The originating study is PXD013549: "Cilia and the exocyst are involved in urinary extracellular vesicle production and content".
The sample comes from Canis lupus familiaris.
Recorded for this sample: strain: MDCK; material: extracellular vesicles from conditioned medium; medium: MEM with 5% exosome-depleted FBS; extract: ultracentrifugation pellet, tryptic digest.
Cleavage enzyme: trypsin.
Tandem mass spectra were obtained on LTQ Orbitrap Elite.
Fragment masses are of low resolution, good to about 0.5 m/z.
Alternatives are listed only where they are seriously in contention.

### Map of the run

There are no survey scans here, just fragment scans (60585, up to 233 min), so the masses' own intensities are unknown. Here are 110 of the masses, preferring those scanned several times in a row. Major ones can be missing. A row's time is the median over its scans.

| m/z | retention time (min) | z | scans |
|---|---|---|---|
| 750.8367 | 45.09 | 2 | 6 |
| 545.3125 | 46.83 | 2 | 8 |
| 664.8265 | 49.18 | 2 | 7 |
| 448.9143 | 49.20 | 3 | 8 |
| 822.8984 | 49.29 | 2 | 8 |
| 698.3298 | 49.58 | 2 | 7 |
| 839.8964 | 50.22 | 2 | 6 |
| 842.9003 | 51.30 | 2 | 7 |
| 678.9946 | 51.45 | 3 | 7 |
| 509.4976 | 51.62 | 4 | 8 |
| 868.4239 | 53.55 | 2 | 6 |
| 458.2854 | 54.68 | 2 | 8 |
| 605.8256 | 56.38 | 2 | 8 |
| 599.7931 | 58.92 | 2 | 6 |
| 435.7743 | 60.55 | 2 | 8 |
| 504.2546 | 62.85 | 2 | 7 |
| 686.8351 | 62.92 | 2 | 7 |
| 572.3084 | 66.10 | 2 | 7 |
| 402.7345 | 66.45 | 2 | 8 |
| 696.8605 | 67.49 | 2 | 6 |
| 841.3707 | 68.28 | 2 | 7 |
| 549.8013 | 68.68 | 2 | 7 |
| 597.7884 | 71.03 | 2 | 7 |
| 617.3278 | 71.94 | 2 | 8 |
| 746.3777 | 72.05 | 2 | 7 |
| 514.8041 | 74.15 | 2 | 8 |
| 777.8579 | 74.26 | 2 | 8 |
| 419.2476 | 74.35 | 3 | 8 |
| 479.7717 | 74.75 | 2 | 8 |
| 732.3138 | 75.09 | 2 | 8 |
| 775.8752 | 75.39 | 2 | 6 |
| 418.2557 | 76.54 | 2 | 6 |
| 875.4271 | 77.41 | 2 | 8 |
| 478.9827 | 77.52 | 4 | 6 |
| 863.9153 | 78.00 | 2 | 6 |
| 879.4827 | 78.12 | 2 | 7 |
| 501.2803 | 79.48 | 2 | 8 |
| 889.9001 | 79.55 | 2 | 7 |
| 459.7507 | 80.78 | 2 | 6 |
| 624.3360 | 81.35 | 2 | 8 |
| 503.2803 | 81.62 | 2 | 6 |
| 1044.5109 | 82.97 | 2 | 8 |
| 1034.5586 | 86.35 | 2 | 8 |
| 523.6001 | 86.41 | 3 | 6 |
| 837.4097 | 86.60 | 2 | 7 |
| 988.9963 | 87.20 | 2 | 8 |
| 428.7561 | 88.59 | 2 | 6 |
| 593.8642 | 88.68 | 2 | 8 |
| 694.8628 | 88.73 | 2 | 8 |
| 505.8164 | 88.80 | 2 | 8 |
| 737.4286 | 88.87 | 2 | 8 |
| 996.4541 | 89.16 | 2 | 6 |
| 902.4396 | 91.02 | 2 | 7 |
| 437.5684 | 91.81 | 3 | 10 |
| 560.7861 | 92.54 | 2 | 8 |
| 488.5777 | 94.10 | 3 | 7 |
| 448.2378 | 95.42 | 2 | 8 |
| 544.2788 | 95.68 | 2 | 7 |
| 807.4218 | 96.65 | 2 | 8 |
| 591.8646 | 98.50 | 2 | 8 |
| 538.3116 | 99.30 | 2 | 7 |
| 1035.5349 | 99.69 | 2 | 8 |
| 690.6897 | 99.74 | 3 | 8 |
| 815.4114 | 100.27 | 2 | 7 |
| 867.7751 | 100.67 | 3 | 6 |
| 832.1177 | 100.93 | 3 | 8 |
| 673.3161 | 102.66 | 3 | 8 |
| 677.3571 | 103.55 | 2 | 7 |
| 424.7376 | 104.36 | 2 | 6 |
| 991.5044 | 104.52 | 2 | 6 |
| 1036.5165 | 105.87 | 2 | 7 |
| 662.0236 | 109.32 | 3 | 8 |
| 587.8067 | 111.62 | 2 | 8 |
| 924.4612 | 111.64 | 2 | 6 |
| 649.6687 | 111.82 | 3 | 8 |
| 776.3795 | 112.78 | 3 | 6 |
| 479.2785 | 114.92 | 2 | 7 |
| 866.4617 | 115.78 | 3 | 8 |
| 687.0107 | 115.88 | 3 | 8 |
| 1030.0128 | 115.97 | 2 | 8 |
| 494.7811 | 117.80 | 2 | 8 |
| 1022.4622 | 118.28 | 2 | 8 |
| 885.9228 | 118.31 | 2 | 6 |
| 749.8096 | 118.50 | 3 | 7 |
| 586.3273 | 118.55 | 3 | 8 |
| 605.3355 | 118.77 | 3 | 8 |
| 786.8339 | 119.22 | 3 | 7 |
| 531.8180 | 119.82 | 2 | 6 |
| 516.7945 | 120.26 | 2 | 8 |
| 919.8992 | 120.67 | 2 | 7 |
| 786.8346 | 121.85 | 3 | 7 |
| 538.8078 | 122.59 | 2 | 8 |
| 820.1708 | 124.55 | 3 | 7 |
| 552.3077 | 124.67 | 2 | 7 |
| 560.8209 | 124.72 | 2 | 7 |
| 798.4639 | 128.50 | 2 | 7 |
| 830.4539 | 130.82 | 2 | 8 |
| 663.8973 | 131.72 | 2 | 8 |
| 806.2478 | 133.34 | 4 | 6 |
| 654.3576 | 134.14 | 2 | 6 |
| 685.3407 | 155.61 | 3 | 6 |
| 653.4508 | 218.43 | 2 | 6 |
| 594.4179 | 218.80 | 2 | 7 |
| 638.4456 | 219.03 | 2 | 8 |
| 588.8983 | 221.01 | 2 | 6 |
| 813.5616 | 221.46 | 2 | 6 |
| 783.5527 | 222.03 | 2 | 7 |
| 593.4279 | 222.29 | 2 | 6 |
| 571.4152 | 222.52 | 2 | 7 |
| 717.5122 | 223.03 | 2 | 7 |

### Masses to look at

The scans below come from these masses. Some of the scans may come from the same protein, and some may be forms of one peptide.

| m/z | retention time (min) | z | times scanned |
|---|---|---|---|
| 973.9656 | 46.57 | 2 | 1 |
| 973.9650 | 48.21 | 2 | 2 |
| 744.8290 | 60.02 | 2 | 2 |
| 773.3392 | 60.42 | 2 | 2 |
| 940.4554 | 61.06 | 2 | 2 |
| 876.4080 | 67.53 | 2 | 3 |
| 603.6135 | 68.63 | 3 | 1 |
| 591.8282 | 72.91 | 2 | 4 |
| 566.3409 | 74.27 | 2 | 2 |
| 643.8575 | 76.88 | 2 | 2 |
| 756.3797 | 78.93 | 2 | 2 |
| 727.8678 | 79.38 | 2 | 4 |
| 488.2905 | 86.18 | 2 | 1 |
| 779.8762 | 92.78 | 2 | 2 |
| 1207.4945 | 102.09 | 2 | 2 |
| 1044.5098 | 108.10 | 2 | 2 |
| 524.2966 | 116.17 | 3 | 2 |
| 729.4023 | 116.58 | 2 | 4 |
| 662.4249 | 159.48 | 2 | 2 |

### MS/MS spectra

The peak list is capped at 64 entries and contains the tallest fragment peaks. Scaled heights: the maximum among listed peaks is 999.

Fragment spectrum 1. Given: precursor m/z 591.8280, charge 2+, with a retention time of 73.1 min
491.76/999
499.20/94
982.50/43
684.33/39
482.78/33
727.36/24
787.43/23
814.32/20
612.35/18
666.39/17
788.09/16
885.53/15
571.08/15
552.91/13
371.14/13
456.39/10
Annotated peaks: y4 at 499.20, y6 at 727.36, y7 at 814.32, y9 at 982.50, y9(2+) at 491.76, b7 at 684.33, y9-H2O(2+) at 482.78
Top hit: SLPASDLPQVR [99%]

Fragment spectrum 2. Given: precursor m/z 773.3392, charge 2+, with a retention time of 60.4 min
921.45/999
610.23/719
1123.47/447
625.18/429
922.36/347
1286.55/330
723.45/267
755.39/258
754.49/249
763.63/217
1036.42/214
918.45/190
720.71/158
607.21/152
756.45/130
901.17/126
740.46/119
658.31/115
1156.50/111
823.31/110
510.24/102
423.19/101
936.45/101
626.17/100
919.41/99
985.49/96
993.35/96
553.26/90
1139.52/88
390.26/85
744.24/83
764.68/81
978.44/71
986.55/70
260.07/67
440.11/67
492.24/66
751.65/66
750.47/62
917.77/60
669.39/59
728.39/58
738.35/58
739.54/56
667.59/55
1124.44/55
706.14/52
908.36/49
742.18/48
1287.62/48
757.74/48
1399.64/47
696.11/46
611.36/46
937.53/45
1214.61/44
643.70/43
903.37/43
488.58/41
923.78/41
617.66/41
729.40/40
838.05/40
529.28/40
Annotated peaks: y3 at 390.26, y4 at 553.26, y5 at 610.23, y6 at 723.45, y8 at 921.45, y9 at 1036.42, y10 at 1123.47, y11 at 1286.55, y11(2+) at 643.70, b2 at 260.07, b3 at 423.19, b4 at 510.24, b5 at 625.18, b7 at 823.31, b8 at 936.45, b9 at 993.35, b10 at 1156.50, b12 at 1399.64, y8-H2O at 903.37, b4-H2O at 492.24, b5-H2O at 607.21, b8-H2O at 918.45, a8 at 908.36, y5 13C at 611.36, b5 13C at 626.17, b8-H2O 13C at 919.41, y8 13C at 922.36, b8 13C at 937.53, y10 13C at 1124.44, y11 13C at 1287.62
Top hit: [+57.0215]-SDYSDPTIGYENK [60%]; else SD[+57.0215]YSDPTIGYENK [15%]
Localization is not certain.

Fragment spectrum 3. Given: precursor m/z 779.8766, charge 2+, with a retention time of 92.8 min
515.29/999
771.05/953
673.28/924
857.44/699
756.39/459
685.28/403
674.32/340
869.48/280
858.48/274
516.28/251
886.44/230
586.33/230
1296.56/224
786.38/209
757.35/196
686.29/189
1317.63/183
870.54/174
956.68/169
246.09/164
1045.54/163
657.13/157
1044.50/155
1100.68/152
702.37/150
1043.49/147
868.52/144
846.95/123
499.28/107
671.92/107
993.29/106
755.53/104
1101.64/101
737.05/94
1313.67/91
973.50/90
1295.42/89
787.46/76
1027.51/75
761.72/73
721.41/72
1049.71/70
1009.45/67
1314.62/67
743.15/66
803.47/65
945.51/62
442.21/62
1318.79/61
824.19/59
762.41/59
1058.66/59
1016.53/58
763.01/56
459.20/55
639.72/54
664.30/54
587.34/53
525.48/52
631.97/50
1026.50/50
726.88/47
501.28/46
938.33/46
Annotated peaks: y2 at 246.09, y5 at 515.29, y6 at 586.33, y7 at 673.28, y8 at 786.38, y9 at 857.44, y10 at 1043.49, y11 at 1100.68, y13 at 1317.63, b4 at 459.20, b5 at 516.28, b6 at 702.37, b8 at 886.44, b9 at 973.50, b10 at 1044.50, b13 at 1313.67, b4-NH3 at 442.21, b5-NH3 at 499.28, b6-NH3 at 685.28, b7-NH3 at 756.39, b8-H2O at 868.52, b8-NH3 at 869.48, b10-NH3 at 1027.51, b13-NH3 at 1296.56, a9 at 945.51, a10 at 1016.53, parent-H2O(2+) at 771.05, y6 13C at 587.34, y7 13C at 674.32, b6-NH3 13C at 686.29, b7-NH3 13C at 757.35, y8 13C at 787.46, y9 13C at 858.48, b8-NH3 13C at 870.54, y11 13C at 1101.64, b13 13C at 1314.62, y13 13C at 1318.79
Top hit: QLGC[+57.0215]GWAISAPGN[+0.9840]AR [99%]

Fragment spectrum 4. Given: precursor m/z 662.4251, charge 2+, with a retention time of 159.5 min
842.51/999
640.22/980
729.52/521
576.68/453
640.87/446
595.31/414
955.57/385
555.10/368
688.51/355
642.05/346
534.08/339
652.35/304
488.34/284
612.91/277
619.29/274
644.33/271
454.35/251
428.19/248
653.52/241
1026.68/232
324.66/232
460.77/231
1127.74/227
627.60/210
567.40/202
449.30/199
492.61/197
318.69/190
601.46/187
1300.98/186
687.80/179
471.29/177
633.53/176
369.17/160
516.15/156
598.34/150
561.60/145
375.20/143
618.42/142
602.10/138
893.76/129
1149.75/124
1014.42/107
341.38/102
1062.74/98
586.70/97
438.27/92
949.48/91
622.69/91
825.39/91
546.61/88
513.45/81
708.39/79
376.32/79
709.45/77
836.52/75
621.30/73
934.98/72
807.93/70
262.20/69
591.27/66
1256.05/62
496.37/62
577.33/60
Annotated peaks: y2 at 262.20, y3 at 375.20, y4 at 488.34, y5 at 601.46, y6 at 729.52, y7 at 842.51, y8 at 955.57, y9 at 1026.68, y10 at 1127.74, y11(2+) at 612.91, b4 at 369.17, b6 at 595.31, b8 at 836.52, b9 at 949.48, b10 at 1062.74, b11 at 1149.75, y4-NH3 at 471.29, b6-H2O at 577.33, a5 at 454.35, a6 at 567.40
Top hit: VPTALLQLLLSR [99%]

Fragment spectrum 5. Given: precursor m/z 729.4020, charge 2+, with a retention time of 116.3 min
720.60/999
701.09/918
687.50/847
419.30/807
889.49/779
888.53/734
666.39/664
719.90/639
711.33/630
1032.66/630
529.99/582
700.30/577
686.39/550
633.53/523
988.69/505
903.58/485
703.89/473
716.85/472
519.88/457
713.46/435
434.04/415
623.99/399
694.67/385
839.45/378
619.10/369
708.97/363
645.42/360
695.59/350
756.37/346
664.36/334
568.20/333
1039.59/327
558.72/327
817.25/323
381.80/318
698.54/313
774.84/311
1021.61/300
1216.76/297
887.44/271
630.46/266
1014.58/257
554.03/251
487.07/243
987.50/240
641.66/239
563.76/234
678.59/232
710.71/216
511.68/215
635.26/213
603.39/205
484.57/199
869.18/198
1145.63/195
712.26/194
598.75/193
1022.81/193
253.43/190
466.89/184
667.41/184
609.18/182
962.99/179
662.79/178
Annotated peaks: y3 at 419.30, y6 at 756.37, y7 at 903.58, y8 at 1032.66, y9 at 1145.63, y10 at 1216.76, y10(2+) at 609.18, b7 at 839.45, b9 at 1039.59, y8-H2O at 1014.58, b9-H2O at 1021.61, parent-H2O(2+) at 720.60
Top hit: LQALEFHTVPFR [99%]

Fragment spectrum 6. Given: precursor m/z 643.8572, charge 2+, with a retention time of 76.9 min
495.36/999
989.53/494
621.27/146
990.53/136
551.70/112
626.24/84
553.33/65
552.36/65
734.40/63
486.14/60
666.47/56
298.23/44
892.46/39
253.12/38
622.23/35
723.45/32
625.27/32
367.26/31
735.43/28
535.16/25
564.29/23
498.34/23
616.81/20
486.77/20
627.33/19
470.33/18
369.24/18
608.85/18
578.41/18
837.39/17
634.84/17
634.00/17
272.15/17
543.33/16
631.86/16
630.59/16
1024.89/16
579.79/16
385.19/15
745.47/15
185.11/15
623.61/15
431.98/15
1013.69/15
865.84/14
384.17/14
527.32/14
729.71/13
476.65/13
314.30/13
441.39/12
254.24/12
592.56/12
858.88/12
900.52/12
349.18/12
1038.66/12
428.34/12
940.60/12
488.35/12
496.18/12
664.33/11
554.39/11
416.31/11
Annotated peaks: y5 at 564.29, y6 at 621.27, y7 at 734.40, y9 at 892.46, y10 at 989.53, y10(2+) at 495.36, y11(2+) at 551.70, b3 at 298.23, b6 at 553.33, b7 at 666.47, b8 at 723.45, a4 at 367.26, b6 13C at 554.39, y6 13C at 622.23, y7 13C at 735.43, y10 13C at 990.53
Top hit: ALIPSALGTNSSR [99%]

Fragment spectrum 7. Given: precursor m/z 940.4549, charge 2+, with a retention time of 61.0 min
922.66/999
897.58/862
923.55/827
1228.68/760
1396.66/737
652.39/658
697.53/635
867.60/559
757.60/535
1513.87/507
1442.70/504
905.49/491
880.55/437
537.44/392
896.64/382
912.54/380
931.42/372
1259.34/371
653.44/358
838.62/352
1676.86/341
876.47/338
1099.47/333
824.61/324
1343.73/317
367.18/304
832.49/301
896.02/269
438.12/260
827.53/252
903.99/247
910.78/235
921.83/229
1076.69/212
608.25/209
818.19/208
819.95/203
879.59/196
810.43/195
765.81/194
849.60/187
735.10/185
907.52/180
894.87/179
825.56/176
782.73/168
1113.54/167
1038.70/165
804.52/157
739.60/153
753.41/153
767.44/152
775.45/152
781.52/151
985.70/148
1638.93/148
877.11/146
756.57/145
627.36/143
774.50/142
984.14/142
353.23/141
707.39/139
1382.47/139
Annotated peaks: y3 at 367.18, y4 at 438.12, y5 at 537.44, y6 at 652.39, y7 at 767.44, y10 at 1099.47, y11 at 1259.34, y12 at 1396.66, y14 at 1638.93, y14(2+) at 819.95, y15(2+) at 876.47, b6 at 781.52, b7 at 838.62, b8 at 985.70, b9 at 1113.54, b10 at 1228.68, b11 at 1343.73, b12 at 1442.70, b13 at 1513.87, b13(2+) at 757.60, b14 at 1676.86, a6 at 753.41, a7 at 810.43, b15(2+) or y15-H2O(2+) at 867.60, parent-H2O(2+) at 931.42, y6 13C at 653.44
Top hit: KLIEHC[+57.0215]GFQDDVAYGK [99%]

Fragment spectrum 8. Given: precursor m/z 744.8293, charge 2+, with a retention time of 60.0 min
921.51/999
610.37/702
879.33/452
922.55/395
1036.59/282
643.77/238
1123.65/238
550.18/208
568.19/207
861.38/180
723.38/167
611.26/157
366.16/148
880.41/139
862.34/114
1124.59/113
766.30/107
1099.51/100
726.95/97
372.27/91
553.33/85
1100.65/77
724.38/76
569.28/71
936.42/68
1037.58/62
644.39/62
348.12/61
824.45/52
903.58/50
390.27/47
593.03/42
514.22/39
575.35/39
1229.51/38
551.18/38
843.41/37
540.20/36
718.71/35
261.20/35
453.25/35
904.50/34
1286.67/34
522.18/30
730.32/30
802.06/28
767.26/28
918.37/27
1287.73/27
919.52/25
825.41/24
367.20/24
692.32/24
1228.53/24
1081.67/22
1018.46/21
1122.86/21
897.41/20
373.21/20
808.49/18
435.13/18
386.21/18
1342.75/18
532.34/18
Annotated peaks: y2 at 261.20, y3 at 390.27, y4 at 553.33, y5 at 610.37, y6 at 723.38, y7 at 824.45, y8 at 921.51, y9 at 1036.59, y10 at 1123.65, y11 at 1286.67, y11(2+) at 643.77, b3 at 366.16, b4 at 453.25, b5 at 568.19, b7 at 766.30, b8 at 879.33, b9 at 936.42, b10 at 1099.51, b11 at 1228.53, y3-H2O at 372.27, y8-H2O at 903.58, y9-H2O at 1018.46, b3-H2O at 348.12, b4-H2O at 435.13, b5-H2O at 550.18, b8-H2O at 861.38, b9-H2O at 918.37, a5 at 540.20, b3 13C at 367.20, b5 13C at 569.28, y5 13C at 611.26, y6 13C at 724.38, b7 13C at 767.26, y7 13C at 825.41, b8-H2O 13C at 862.34, b8 13C at 880.41, y8 13C at 922.55, y9 13C at 1037.58, b10 13C at 1100.65, y10 13C at 1124.59, y11 13C at 1287.73
Top hit: SDYSDPTIGYENK [99%]

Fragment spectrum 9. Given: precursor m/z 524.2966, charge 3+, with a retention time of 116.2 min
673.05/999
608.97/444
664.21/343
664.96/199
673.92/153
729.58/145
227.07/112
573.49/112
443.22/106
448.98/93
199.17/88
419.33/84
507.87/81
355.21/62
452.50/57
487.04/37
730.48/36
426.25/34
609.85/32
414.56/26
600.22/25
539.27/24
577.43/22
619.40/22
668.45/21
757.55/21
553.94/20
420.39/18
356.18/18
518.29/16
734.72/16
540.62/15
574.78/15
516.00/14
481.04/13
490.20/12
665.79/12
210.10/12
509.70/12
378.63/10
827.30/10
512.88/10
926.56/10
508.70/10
Annotated peaks: y3 at 419.33, y5 at 619.40, y7(2+) at 452.50, y9(2+) at 573.49, y10(2+) at 608.97, y11(2+) at 673.05, y11(3+) at 448.98, y12(2+) at 729.58, b2 at 227.07, b3 at 355.21, b4 at 426.25, b5 at 539.27, b6 at 668.45, y8-H2O(2+) at 507.87, a2 at 199.17, y7-H2O(2+) or y11-H2O(3+) at 443.22, y11-H2O(2+) or y11-NH3(2+) at 664.21, b3 13C at 356.18, y3 13C at 420.39
Top hit: ILQALEFHTVPFR [99%]

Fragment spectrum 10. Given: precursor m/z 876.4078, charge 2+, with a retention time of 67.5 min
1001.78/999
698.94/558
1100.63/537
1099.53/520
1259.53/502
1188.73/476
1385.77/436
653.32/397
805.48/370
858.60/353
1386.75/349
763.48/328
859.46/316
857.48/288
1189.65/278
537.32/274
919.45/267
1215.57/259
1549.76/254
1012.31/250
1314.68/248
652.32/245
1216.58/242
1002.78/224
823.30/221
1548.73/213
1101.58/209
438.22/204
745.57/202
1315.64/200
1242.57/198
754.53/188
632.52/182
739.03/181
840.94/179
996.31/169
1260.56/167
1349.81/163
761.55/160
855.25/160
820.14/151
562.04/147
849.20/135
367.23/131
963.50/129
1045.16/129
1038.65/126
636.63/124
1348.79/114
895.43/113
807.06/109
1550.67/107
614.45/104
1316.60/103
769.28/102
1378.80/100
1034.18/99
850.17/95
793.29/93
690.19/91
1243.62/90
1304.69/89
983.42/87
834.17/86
Against scan 7, this peptide measures about 128.09 Da lighter. The peaks in common include that scan's y3, y4, y5, y6, y10, y11 and y14(2+). Shifted by that mass: scan 7's b6 to 653.32 (b5 here), b8 to 857.48 (b7 here), b10 to 1100.63 (b9 here), b11 to 1215.57 (b10 here), b12 to 1314.68 (b11 here).
Annotated peaks: y3 at 367.23, y4 at 438.22, y5 at 537.32, y6 at 652.32, y8 at 895.43, y10 at 1099.53, y11 at 1259.53, y12(2+) at 698.94, y13(2+) at 763.48, y14(2+) at 820.14, b5 at 653.32, b7 at 857.48, b9 at 1100.63, b10 at 1215.57, b11 at 1314.68, b12 at 1385.77, b13 at 1548.73, y11-NH3 at 1242.57, b9 13C at 1101.58, b10 13C at 1216.58, y11-NH3 13C at 1243.62, y11 13C at 1260.56, b11 13C at 1315.64, b12 13C at 1386.75, b13 13C at 1549.76
Top hit: LIEHC[+57.0215]GFQDDVAYGK [99%]

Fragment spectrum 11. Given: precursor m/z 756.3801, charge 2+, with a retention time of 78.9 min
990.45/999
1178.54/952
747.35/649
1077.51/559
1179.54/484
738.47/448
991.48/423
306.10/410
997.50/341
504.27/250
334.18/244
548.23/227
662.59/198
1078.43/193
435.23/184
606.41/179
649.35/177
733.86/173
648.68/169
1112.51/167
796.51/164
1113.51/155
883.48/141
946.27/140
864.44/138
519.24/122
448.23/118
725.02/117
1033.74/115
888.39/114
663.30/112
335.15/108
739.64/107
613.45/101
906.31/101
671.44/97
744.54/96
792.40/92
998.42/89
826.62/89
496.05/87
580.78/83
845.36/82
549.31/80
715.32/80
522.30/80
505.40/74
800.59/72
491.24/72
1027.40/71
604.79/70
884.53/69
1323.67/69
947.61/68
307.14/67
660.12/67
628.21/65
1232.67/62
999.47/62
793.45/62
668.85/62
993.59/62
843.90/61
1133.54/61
Annotated peaks: y4 at 448.23, y5 at 519.24, y6 at 606.41, y7 at 792.40, y9 at 990.45, y10 at 1077.51, y11 at 1178.54, y12(2+) at 671.44, b2 at 334.18, b3 at 435.23, b4 at 522.30, b7 at 906.31, b8 at 993.59, y11-H2O(2+) at 580.78, y12-H2O at 1323.67, b4-H2O at 504.27, b7-H2O at 888.39, b10-H2O at 1133.54, b11-H2O at 1232.67, a2 at 306.10, parent-H2O(2+) at 747.35, b4-H2O 13C at 505.40, y9 13C at 991.48, y10 13C at 1078.43, y11 13C at 1179.54
Top hit: [+57.0215]-LYTSPTWSASVSR [75%]

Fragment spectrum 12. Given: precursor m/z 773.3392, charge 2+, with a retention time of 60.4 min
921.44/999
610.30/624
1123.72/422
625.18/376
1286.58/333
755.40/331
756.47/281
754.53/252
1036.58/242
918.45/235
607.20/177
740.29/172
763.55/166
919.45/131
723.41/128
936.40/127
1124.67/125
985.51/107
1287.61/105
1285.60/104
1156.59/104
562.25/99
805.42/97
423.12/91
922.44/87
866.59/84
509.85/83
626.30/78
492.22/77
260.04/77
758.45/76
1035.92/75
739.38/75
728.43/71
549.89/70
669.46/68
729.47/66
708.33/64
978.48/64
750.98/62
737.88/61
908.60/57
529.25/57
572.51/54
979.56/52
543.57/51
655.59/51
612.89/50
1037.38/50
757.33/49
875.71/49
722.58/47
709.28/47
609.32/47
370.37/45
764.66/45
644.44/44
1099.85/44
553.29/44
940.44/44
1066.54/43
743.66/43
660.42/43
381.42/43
Compared with scan 8, this peptide measures about 57.02 Da heavier. The peaks in common include scan 8's y4, y5, y6, y8, y9, y10 and y11. Moved by the same mass: that scan's b3 to 423.12, b5 to 625.18, b8 to 936.40, b10 to 1156.59, b11 to 1285.60.
Annotated peaks: y4 at 553.29, y5 at 610.30, y6 at 723.41, y8 at 921.44, y9 at 1036.58, y10 at 1123.72, y10(2+) at 562.25, y11 at 1286.58, b2 at 260.04, b3 at 423.12, b5 at 625.18, b8 at 936.40, b10 at 1156.59, b11 at 1285.60, y9-H2O(2+) at 509.85, b4-H2O at 492.22, b5-H2O at 607.20, b7-H2O at 805.42, b8-H2O at 918.45, b5 13C at 626.30, b8-H2O 13C at 919.45, y8 13C at 922.44, y9 13C at 1037.38, y10 13C at 1124.67, y11 13C at 1287.61
Top hit: [+57.0215]-SDYSDPTIGYENK [55%]; else SD[+57.0215]YSDPTIGYENK [15%]
Localization is not certain.

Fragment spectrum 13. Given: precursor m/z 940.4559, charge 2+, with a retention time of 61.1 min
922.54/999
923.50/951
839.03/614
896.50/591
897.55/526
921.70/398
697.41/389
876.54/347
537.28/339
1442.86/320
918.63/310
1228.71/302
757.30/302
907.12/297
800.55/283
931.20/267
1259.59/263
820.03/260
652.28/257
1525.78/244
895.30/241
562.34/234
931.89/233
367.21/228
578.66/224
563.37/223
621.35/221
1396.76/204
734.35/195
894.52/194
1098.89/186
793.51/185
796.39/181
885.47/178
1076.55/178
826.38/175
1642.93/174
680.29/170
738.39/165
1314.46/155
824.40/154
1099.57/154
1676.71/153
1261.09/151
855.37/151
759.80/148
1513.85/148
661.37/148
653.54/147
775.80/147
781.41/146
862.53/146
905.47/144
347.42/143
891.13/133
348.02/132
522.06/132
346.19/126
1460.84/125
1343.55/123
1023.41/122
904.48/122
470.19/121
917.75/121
Same precursor as scan 7 and at about the same time. Recurring here: that scan's y3, y5, y6, y10, y11, y12, y14(2+) and y15(2+).
Annotated peaks: y3 at 367.21, y5 at 537.28, y6 at 652.28, y8 at 895.30, y9(2+) at 522.06, y10 at 1099.57, y11 at 1259.59, y12 at 1396.76, y13 at 1525.78, y14(2+) at 820.03, y15(2+) at 876.54, b5 at 621.35, b6 at 781.41, b10 at 1228.71, b11 at 1343.55, b12 at 1442.86, b13 at 1513.85, b13(2+) at 757.30, b14 at 1676.71, b14(2+) at 839.03
Top hit: KLIEHC[+57.0215]GFQDDVAYGK [99%]

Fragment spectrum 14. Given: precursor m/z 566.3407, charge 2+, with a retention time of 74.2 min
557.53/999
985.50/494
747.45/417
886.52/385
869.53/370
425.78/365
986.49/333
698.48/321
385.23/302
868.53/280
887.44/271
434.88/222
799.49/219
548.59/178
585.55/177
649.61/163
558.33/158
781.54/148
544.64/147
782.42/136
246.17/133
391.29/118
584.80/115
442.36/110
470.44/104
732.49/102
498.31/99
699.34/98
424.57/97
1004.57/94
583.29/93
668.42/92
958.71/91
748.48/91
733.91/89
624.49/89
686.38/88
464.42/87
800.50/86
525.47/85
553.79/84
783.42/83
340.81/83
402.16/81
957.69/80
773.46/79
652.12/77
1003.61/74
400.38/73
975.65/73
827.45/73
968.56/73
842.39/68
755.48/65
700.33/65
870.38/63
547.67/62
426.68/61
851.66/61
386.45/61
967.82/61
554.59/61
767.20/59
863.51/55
Annotated peaks: y2 at 246.17, y7 at 747.45, y9 at 975.65, b3 at 385.23, b4 at 498.31, b6 at 698.48, b7 at 799.49, b7(2+) at 400.38, b8 at 886.52, b9 at 985.50, b7-H2O at 781.54, b8-H2O at 868.53, b9-NH3 at 968.56, parent-H2O(2+) at 557.53, b6 13C at 699.34, y7 13C at 748.48, b7 13C at 800.50, b8 13C at 887.44, b9 13C at 986.49
Top hit: RLDISLTSVK [99%]

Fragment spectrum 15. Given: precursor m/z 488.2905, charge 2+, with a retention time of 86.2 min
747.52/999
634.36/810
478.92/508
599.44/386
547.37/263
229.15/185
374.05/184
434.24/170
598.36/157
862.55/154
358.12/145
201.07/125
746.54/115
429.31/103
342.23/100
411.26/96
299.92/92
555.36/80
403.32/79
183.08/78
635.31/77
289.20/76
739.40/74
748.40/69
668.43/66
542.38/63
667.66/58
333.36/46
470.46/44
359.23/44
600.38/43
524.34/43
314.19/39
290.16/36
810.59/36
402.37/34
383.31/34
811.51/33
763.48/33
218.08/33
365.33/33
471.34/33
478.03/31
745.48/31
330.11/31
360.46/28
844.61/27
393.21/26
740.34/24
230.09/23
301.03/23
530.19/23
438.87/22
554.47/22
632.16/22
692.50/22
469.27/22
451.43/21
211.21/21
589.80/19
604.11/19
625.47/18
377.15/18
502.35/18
Compared with scan 14, this peptide measures about 156.10 Da lighter. The peaks in common include that scan's y7. Shifted by that mass: scan 14's b3 to 229.15 (b2 here), b4 to 342.23 (b3 here), b6 to 542.38 (b5 here).
Annotated peaks: y3 at 333.36, y4 at 434.24, y5 at 547.37, y6 at 634.36, y7 at 747.52, y8 at 862.55, b2 at 229.15, b3 at 342.23, b4 at 429.31, b5 at 542.38, b2-H2O at 211.21, b4-H2O at 411.26, b5-H2O at 524.34, b6-H2O at 625.47, a2 at 201.07, a3 at 314.19, parent-H2O(2+) at 478.92, y6 13C at 635.31, y7 13C at 748.40
Top hit: LDISLTSVK [99%]

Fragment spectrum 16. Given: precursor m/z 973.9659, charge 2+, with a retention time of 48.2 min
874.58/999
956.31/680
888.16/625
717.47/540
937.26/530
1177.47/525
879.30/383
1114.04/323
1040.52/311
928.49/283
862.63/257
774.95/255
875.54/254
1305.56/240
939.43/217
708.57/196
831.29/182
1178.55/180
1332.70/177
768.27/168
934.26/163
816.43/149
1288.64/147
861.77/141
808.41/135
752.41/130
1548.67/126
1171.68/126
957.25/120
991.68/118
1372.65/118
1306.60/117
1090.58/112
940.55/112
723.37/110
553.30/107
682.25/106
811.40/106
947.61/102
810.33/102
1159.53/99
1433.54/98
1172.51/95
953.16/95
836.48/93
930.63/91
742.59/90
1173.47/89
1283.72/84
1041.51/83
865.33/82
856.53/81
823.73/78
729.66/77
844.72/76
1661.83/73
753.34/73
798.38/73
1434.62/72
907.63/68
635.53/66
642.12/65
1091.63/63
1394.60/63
Annotated peaks: y5 at 553.30, y6 at 682.25, y7 at 810.33, y8 at 939.43, y9 at 1040.52, y10 at 1177.47, y11 at 1305.56, y12 at 1433.54, y12(2+) at 717.47, y13 at 1548.67, y13(2+) at 774.95, y14 at 1661.83, y14(2+) at 831.29, y15(2+) at 888.16, b5 at 642.12, b7 at 907.63, b11 at 1394.60, y10-H2O at 1159.53, y11-NH3 at 1288.64, b6-H2O at 752.41, y8 13C at 940.55, y9 13C at 1041.51, y10 13C at 1178.55, y11 13C at 1306.60, y12 13C at 1434.62
Top hit: [+57.0215]-DIIDKQHTEQEASYGR [75%]; else D[+57.0215]IIDKQHTEQEASYGR [10%]
Localization is not certain.

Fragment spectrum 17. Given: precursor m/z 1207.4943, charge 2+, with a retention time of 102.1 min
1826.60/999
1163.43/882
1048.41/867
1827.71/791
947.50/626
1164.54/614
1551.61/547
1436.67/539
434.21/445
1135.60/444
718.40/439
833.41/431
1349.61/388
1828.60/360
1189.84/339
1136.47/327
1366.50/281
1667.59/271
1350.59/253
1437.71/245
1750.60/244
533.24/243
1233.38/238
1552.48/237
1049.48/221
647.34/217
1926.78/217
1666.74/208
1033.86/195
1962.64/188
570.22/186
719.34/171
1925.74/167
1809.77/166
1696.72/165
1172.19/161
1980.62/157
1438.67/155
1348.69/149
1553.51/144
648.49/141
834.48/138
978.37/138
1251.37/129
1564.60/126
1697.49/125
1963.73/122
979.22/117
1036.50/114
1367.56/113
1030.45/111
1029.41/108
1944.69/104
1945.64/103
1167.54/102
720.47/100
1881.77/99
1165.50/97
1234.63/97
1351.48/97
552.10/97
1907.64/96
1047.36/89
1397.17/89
Annotated peaks: y3 at 434.21, y4 at 533.24, y5 at 647.34, y6 at 718.40, y7 at 833.41, y8 at 947.50, y9 at 1048.41, y10 at 1163.43, y11 at 1349.61, y12 at 1436.67, y13 at 1551.61, y14 at 1666.74, y15 at 1826.60, y16 at 1925.74, y19(2+) at 1135.60, b9 at 978.37, b11 at 1251.37, b12 at 1366.50, b15 at 1696.72, b17 at 1881.77, b18 at 1980.62, y9-H2O at 1030.45, y15-NH3 at 1809.77, b6-H2O at 570.22, b10-H2O at 1047.36, b11-H2O at 1233.38, b14-NH3 at 1564.60, b16-NH3 at 1750.60, y6 13C at 719.34, y7 13C at 834.48, y9 13C at 1049.48, y10 13C at 1164.54, y11 13C at 1350.59, b12 13C at 1367.56, y12 13C at 1437.71, y13 13C at 1552.48, y15 13C at 1827.71, y16 13C at 1926.78
Top hit: GSWGTVC[+57.0215]DDSWDTNDANVVC[+57.0215]R [99%]

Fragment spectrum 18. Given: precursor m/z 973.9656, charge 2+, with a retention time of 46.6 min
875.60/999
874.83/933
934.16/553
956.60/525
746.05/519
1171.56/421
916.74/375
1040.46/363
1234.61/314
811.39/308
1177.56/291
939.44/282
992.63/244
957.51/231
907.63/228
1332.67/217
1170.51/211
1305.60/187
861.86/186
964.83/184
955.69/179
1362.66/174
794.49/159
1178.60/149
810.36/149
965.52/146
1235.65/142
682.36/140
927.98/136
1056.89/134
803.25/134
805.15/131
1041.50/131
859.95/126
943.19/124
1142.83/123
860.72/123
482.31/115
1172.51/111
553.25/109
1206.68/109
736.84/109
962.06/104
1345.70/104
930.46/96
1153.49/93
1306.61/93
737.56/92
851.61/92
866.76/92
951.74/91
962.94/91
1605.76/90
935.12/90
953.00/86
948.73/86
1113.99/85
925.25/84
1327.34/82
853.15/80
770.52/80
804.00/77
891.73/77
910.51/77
Annotated peaks: y4 at 482.31, y5 at 553.25, y6 at 682.36, y7 at 810.36, y8 at 939.44, y9 at 1040.46, y10 at 1177.56, y11 at 1305.60, y12(2+) at 746.05, y13 at 1605.76, y14(2+) at 859.95, y15(2+) at 916.74, b6 at 770.52, b7 or y15-H2O(2+) at 907.63, parent-H2O(2+) at 964.83, y9 13C at 1041.50, y10 13C at 1178.60, y11 13C at 1306.61
Top hit: DIIDK[+57.0215]QHTEQEASYGR [50%]; else DIIDKQH[+57.0215]TEQEASYGR [15%]; else DIID[+57.0215]KQHTEQEASYGR [5%]
Localization is not certain.

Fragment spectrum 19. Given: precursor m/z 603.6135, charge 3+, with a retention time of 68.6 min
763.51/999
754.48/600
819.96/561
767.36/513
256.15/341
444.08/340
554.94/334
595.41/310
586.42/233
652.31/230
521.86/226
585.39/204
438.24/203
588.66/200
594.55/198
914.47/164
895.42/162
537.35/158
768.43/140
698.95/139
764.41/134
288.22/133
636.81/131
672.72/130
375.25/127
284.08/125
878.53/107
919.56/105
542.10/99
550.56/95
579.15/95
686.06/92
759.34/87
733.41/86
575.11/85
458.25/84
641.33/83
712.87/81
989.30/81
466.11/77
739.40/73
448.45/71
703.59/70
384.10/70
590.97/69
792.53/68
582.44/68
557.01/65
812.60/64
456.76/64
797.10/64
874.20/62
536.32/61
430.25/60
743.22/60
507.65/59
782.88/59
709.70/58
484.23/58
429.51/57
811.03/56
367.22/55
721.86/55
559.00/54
Against scan 10, the neutral mass is about 57.02 Da heavier. The peaks in common include that scan's y3, y4, y5, y6, y8, y12(2+), y13(2+) and y14(2+). Moved by the same mass: scan 10's b7 to 914.47.
Annotated peaks: y3 at 367.22, y4 at 438.24, y5 at 537.35, y6 at 652.31, y8 at 895.42, y8(2+) at 448.45, y10(2+) at 550.56, y12(2+) at 698.95, y13(2+) at 763.51, y14(2+) at 819.96, b2 at 284.08, b7 at 914.47, b9(2+) at 579.15, b10(2+) at 636.81, b12(2+) at 721.86, y13-H2O(2+) at 754.48, b12-H2O(2+) at 712.87, a2 at 256.15, a6 at 739.40, y7-H2O(2+) or b6-H2O(2+) at 375.25, y9(2+) or b8(2+) at 521.86, y7 or b6 at 767.36
Top hit: [+57.0215]-LIEHC[+57.0215]GFQDDVAYGK [80%]

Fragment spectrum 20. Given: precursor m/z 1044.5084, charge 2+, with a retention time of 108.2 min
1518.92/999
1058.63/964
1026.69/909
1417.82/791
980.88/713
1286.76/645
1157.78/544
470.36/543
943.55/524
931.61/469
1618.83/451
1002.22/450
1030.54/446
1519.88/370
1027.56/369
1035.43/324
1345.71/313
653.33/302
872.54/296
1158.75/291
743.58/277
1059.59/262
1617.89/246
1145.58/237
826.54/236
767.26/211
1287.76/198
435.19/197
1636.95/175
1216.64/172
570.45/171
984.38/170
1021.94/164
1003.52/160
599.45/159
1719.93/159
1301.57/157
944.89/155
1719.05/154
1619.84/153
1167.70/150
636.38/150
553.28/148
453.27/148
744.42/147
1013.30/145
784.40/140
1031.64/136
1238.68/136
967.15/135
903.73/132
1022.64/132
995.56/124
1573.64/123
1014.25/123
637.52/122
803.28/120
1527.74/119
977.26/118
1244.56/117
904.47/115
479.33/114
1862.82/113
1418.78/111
Annotated peaks: y4 at 470.36, y6 at 743.58, y7 at 872.54, y8 at 943.55, y9 at 1058.63, y10 at 1157.78, y11 at 1286.76, y12 at 1417.82, y13 at 1518.92, y14 at 1617.89, y15 at 1719.05, y16(2+) at 903.73, y18(2+) at 980.88, b6 at 570.45, b9 at 931.61, b10 at 1030.54, b11 at 1145.58, b12 at 1216.64, b13 at 1345.71, b15 at 1618.83, b5-H2O at 453.27, b7-H2O at 653.33, b8-H2O at 784.40, parent-H2O(2+) at 1035.43, y6 13C at 744.42, b10 13C at 1031.64, y9 13C at 1059.59, y10 13C at 1158.75, y11 13C at 1287.76, y12 13C at 1418.78, y13 13C at 1519.88, b15 13C at 1619.84, y15 13C at 1719.93
Top hit: [+57.0215]-APGSTVTMEVDAEC[+57.0215]LPVVR [80%]

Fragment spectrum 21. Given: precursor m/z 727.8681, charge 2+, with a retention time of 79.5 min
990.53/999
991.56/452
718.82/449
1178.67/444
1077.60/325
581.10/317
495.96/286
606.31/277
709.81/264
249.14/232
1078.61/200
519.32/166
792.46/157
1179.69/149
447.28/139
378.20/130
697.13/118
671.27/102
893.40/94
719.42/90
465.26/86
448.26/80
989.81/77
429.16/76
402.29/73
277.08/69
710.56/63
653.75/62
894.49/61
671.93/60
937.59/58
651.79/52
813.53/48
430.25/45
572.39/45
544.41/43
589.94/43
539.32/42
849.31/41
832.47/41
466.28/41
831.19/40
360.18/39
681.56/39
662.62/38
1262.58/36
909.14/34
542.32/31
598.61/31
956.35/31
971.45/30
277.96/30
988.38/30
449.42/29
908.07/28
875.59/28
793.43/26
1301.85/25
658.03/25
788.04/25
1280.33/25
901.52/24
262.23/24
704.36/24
Annotated peaks: y2 at 262.23, y5 at 519.32, y6 at 606.31, y7 at 792.46, y8 at 893.40, y9 at 990.53, y9(2+) at 495.96, y10 at 1077.60, y10(2+) at 539.32, y11 at 1178.67, y11(2+) at 589.94, y12(2+) at 671.27, b2 at 277.08, b3 at 378.20, b4 at 465.26, b7 at 849.31, y11-H2O(2+) at 581.10, b3-H2O at 360.18, b4-H2O at 447.28, b5-H2O at 544.41, b12-H2O at 1262.58, a2 at 249.14, parent-H2O(2+) at 718.82, y7 13C at 793.43, y8 13C at 894.49, y9 13C at 991.56, y10 13C at 1078.61, y11 13C at 1179.69
Top hit: LYTSPTWSASVSR [99%]

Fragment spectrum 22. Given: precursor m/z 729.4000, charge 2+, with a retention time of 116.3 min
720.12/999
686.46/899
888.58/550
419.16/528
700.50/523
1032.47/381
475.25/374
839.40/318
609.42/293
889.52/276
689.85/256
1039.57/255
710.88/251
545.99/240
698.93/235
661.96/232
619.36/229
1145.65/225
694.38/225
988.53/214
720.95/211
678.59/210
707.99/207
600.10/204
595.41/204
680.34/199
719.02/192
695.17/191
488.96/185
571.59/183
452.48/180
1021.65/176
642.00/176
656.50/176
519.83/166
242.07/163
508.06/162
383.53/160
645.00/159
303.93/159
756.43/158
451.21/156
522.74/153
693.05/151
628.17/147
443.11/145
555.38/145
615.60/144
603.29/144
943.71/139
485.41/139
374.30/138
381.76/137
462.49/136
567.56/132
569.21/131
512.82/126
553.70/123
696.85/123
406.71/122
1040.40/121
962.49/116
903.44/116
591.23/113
Same precursor as scan 5 and at about the same time. The peaks in common include that scan's b7, b9, y3, y6, y7, y8 and y9.
Annotated peaks: y3 at 419.16, y5 at 619.36, y6 at 756.43, y7 at 903.44, y7(2+) at 452.48, y8 at 1032.47, y9 at 1145.65, b2 at 242.07, b5 at 555.38, b7 at 839.40, b9 at 1039.57, parent-H2O(2+) at 720.12, b9 13C at 1040.40
Top hit: LQALEFHTVPFR [99%]

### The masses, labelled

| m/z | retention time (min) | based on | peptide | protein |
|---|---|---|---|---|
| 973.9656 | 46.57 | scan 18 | DIIDK[+57.0215]QHTEQEASYGR (uncertain) | MYO1D, if the peptide is right |
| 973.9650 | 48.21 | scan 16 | [+57.0215]-DIIDKQHTEQEASYGR (site uncertain) | MYO1D |
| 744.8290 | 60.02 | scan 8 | SDYSDPTIGYENK | CANT1 |
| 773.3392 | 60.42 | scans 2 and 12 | [+57.0215]-SDYSDPTIGYENK (uncertain) | CANT1, if the peptide is right |
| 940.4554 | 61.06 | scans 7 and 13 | KLIEHC[+57.0215]GFQDDVAYGK | MYO1D |
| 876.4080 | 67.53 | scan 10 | LIEHC[+57.0215]GFQDDVAYGK | MYO1D |
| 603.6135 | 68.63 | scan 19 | [+57.0215]-LIEHC[+57.0215]GFQDDVAYGK (uncertain) | MYO1D, if the peptide is right |
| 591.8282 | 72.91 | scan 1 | SLPASDLPQVR | MYO1D |
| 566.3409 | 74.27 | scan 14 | RLDISLTSVK | CANT1 |
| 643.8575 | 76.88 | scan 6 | ALIPSALGTNSSR | CANT1 |
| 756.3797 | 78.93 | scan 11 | [+57.0215]-LYTSPTWSASVSR (uncertain) | CANT1, if the peptide is right |
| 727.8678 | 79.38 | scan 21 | LYTSPTWSASVSR | CANT1 |
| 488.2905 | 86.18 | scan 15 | LDISLTSVK | CANT1 |
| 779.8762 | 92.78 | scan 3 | QLGC[+57.0215]GWAISAPGN[+0.9840]AR | Scavenger receptor cysteine-rich domain-containing protein DMBT1 (A0A8P0SH86) |
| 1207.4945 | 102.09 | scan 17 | GSWGTVC[+57.0215]DDSWDTNDANVVC[+57.0215]R | Scavenger receptor cysteine-rich domain-containing protein DMBT1 (A0A8P0SH86) |
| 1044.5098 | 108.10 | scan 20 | [+57.0215]-APGSTVTMEVDAEC[+57.0215]LPVVR (uncertain) | CANT1, if the peptide is right |
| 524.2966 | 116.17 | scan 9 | ILQALEFHTVPFR | CANT1 |
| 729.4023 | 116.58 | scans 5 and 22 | LQALEFHTVPFR | CANT1 |
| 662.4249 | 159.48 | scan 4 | VPTALLQLLLSR | CANT1 |

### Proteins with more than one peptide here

- Scans 1, 7, 10, 13 and 16: 4 peptides of Unconventional myosin-Id (MYO1D, F1PRN2). These scans cover residues 325-340, 661-676 and 791-801 of its 1006 residues. Scans 18 and 19 may belong here too.
- Scans 3 and 17: 2 peptides of Scavenger receptor cysteine-rich domain-containing protein DMBT1 (A0A8P0SH86). These scans cover residues 311-331 and 588-602 of its 1522 residues.
- Scans 4, 5, 6, 8, 9, 14, 15, 21 and 22: 8 peptides of Galectin-3-binding protein (CANT1, A0A8C0RWJ2). These scans cover residues 595-604, 678-689, 756-768, 787-799, 860-872 and 893-905 of its 936 residues. Scans 2, 11, 12 and 20 may belong here too.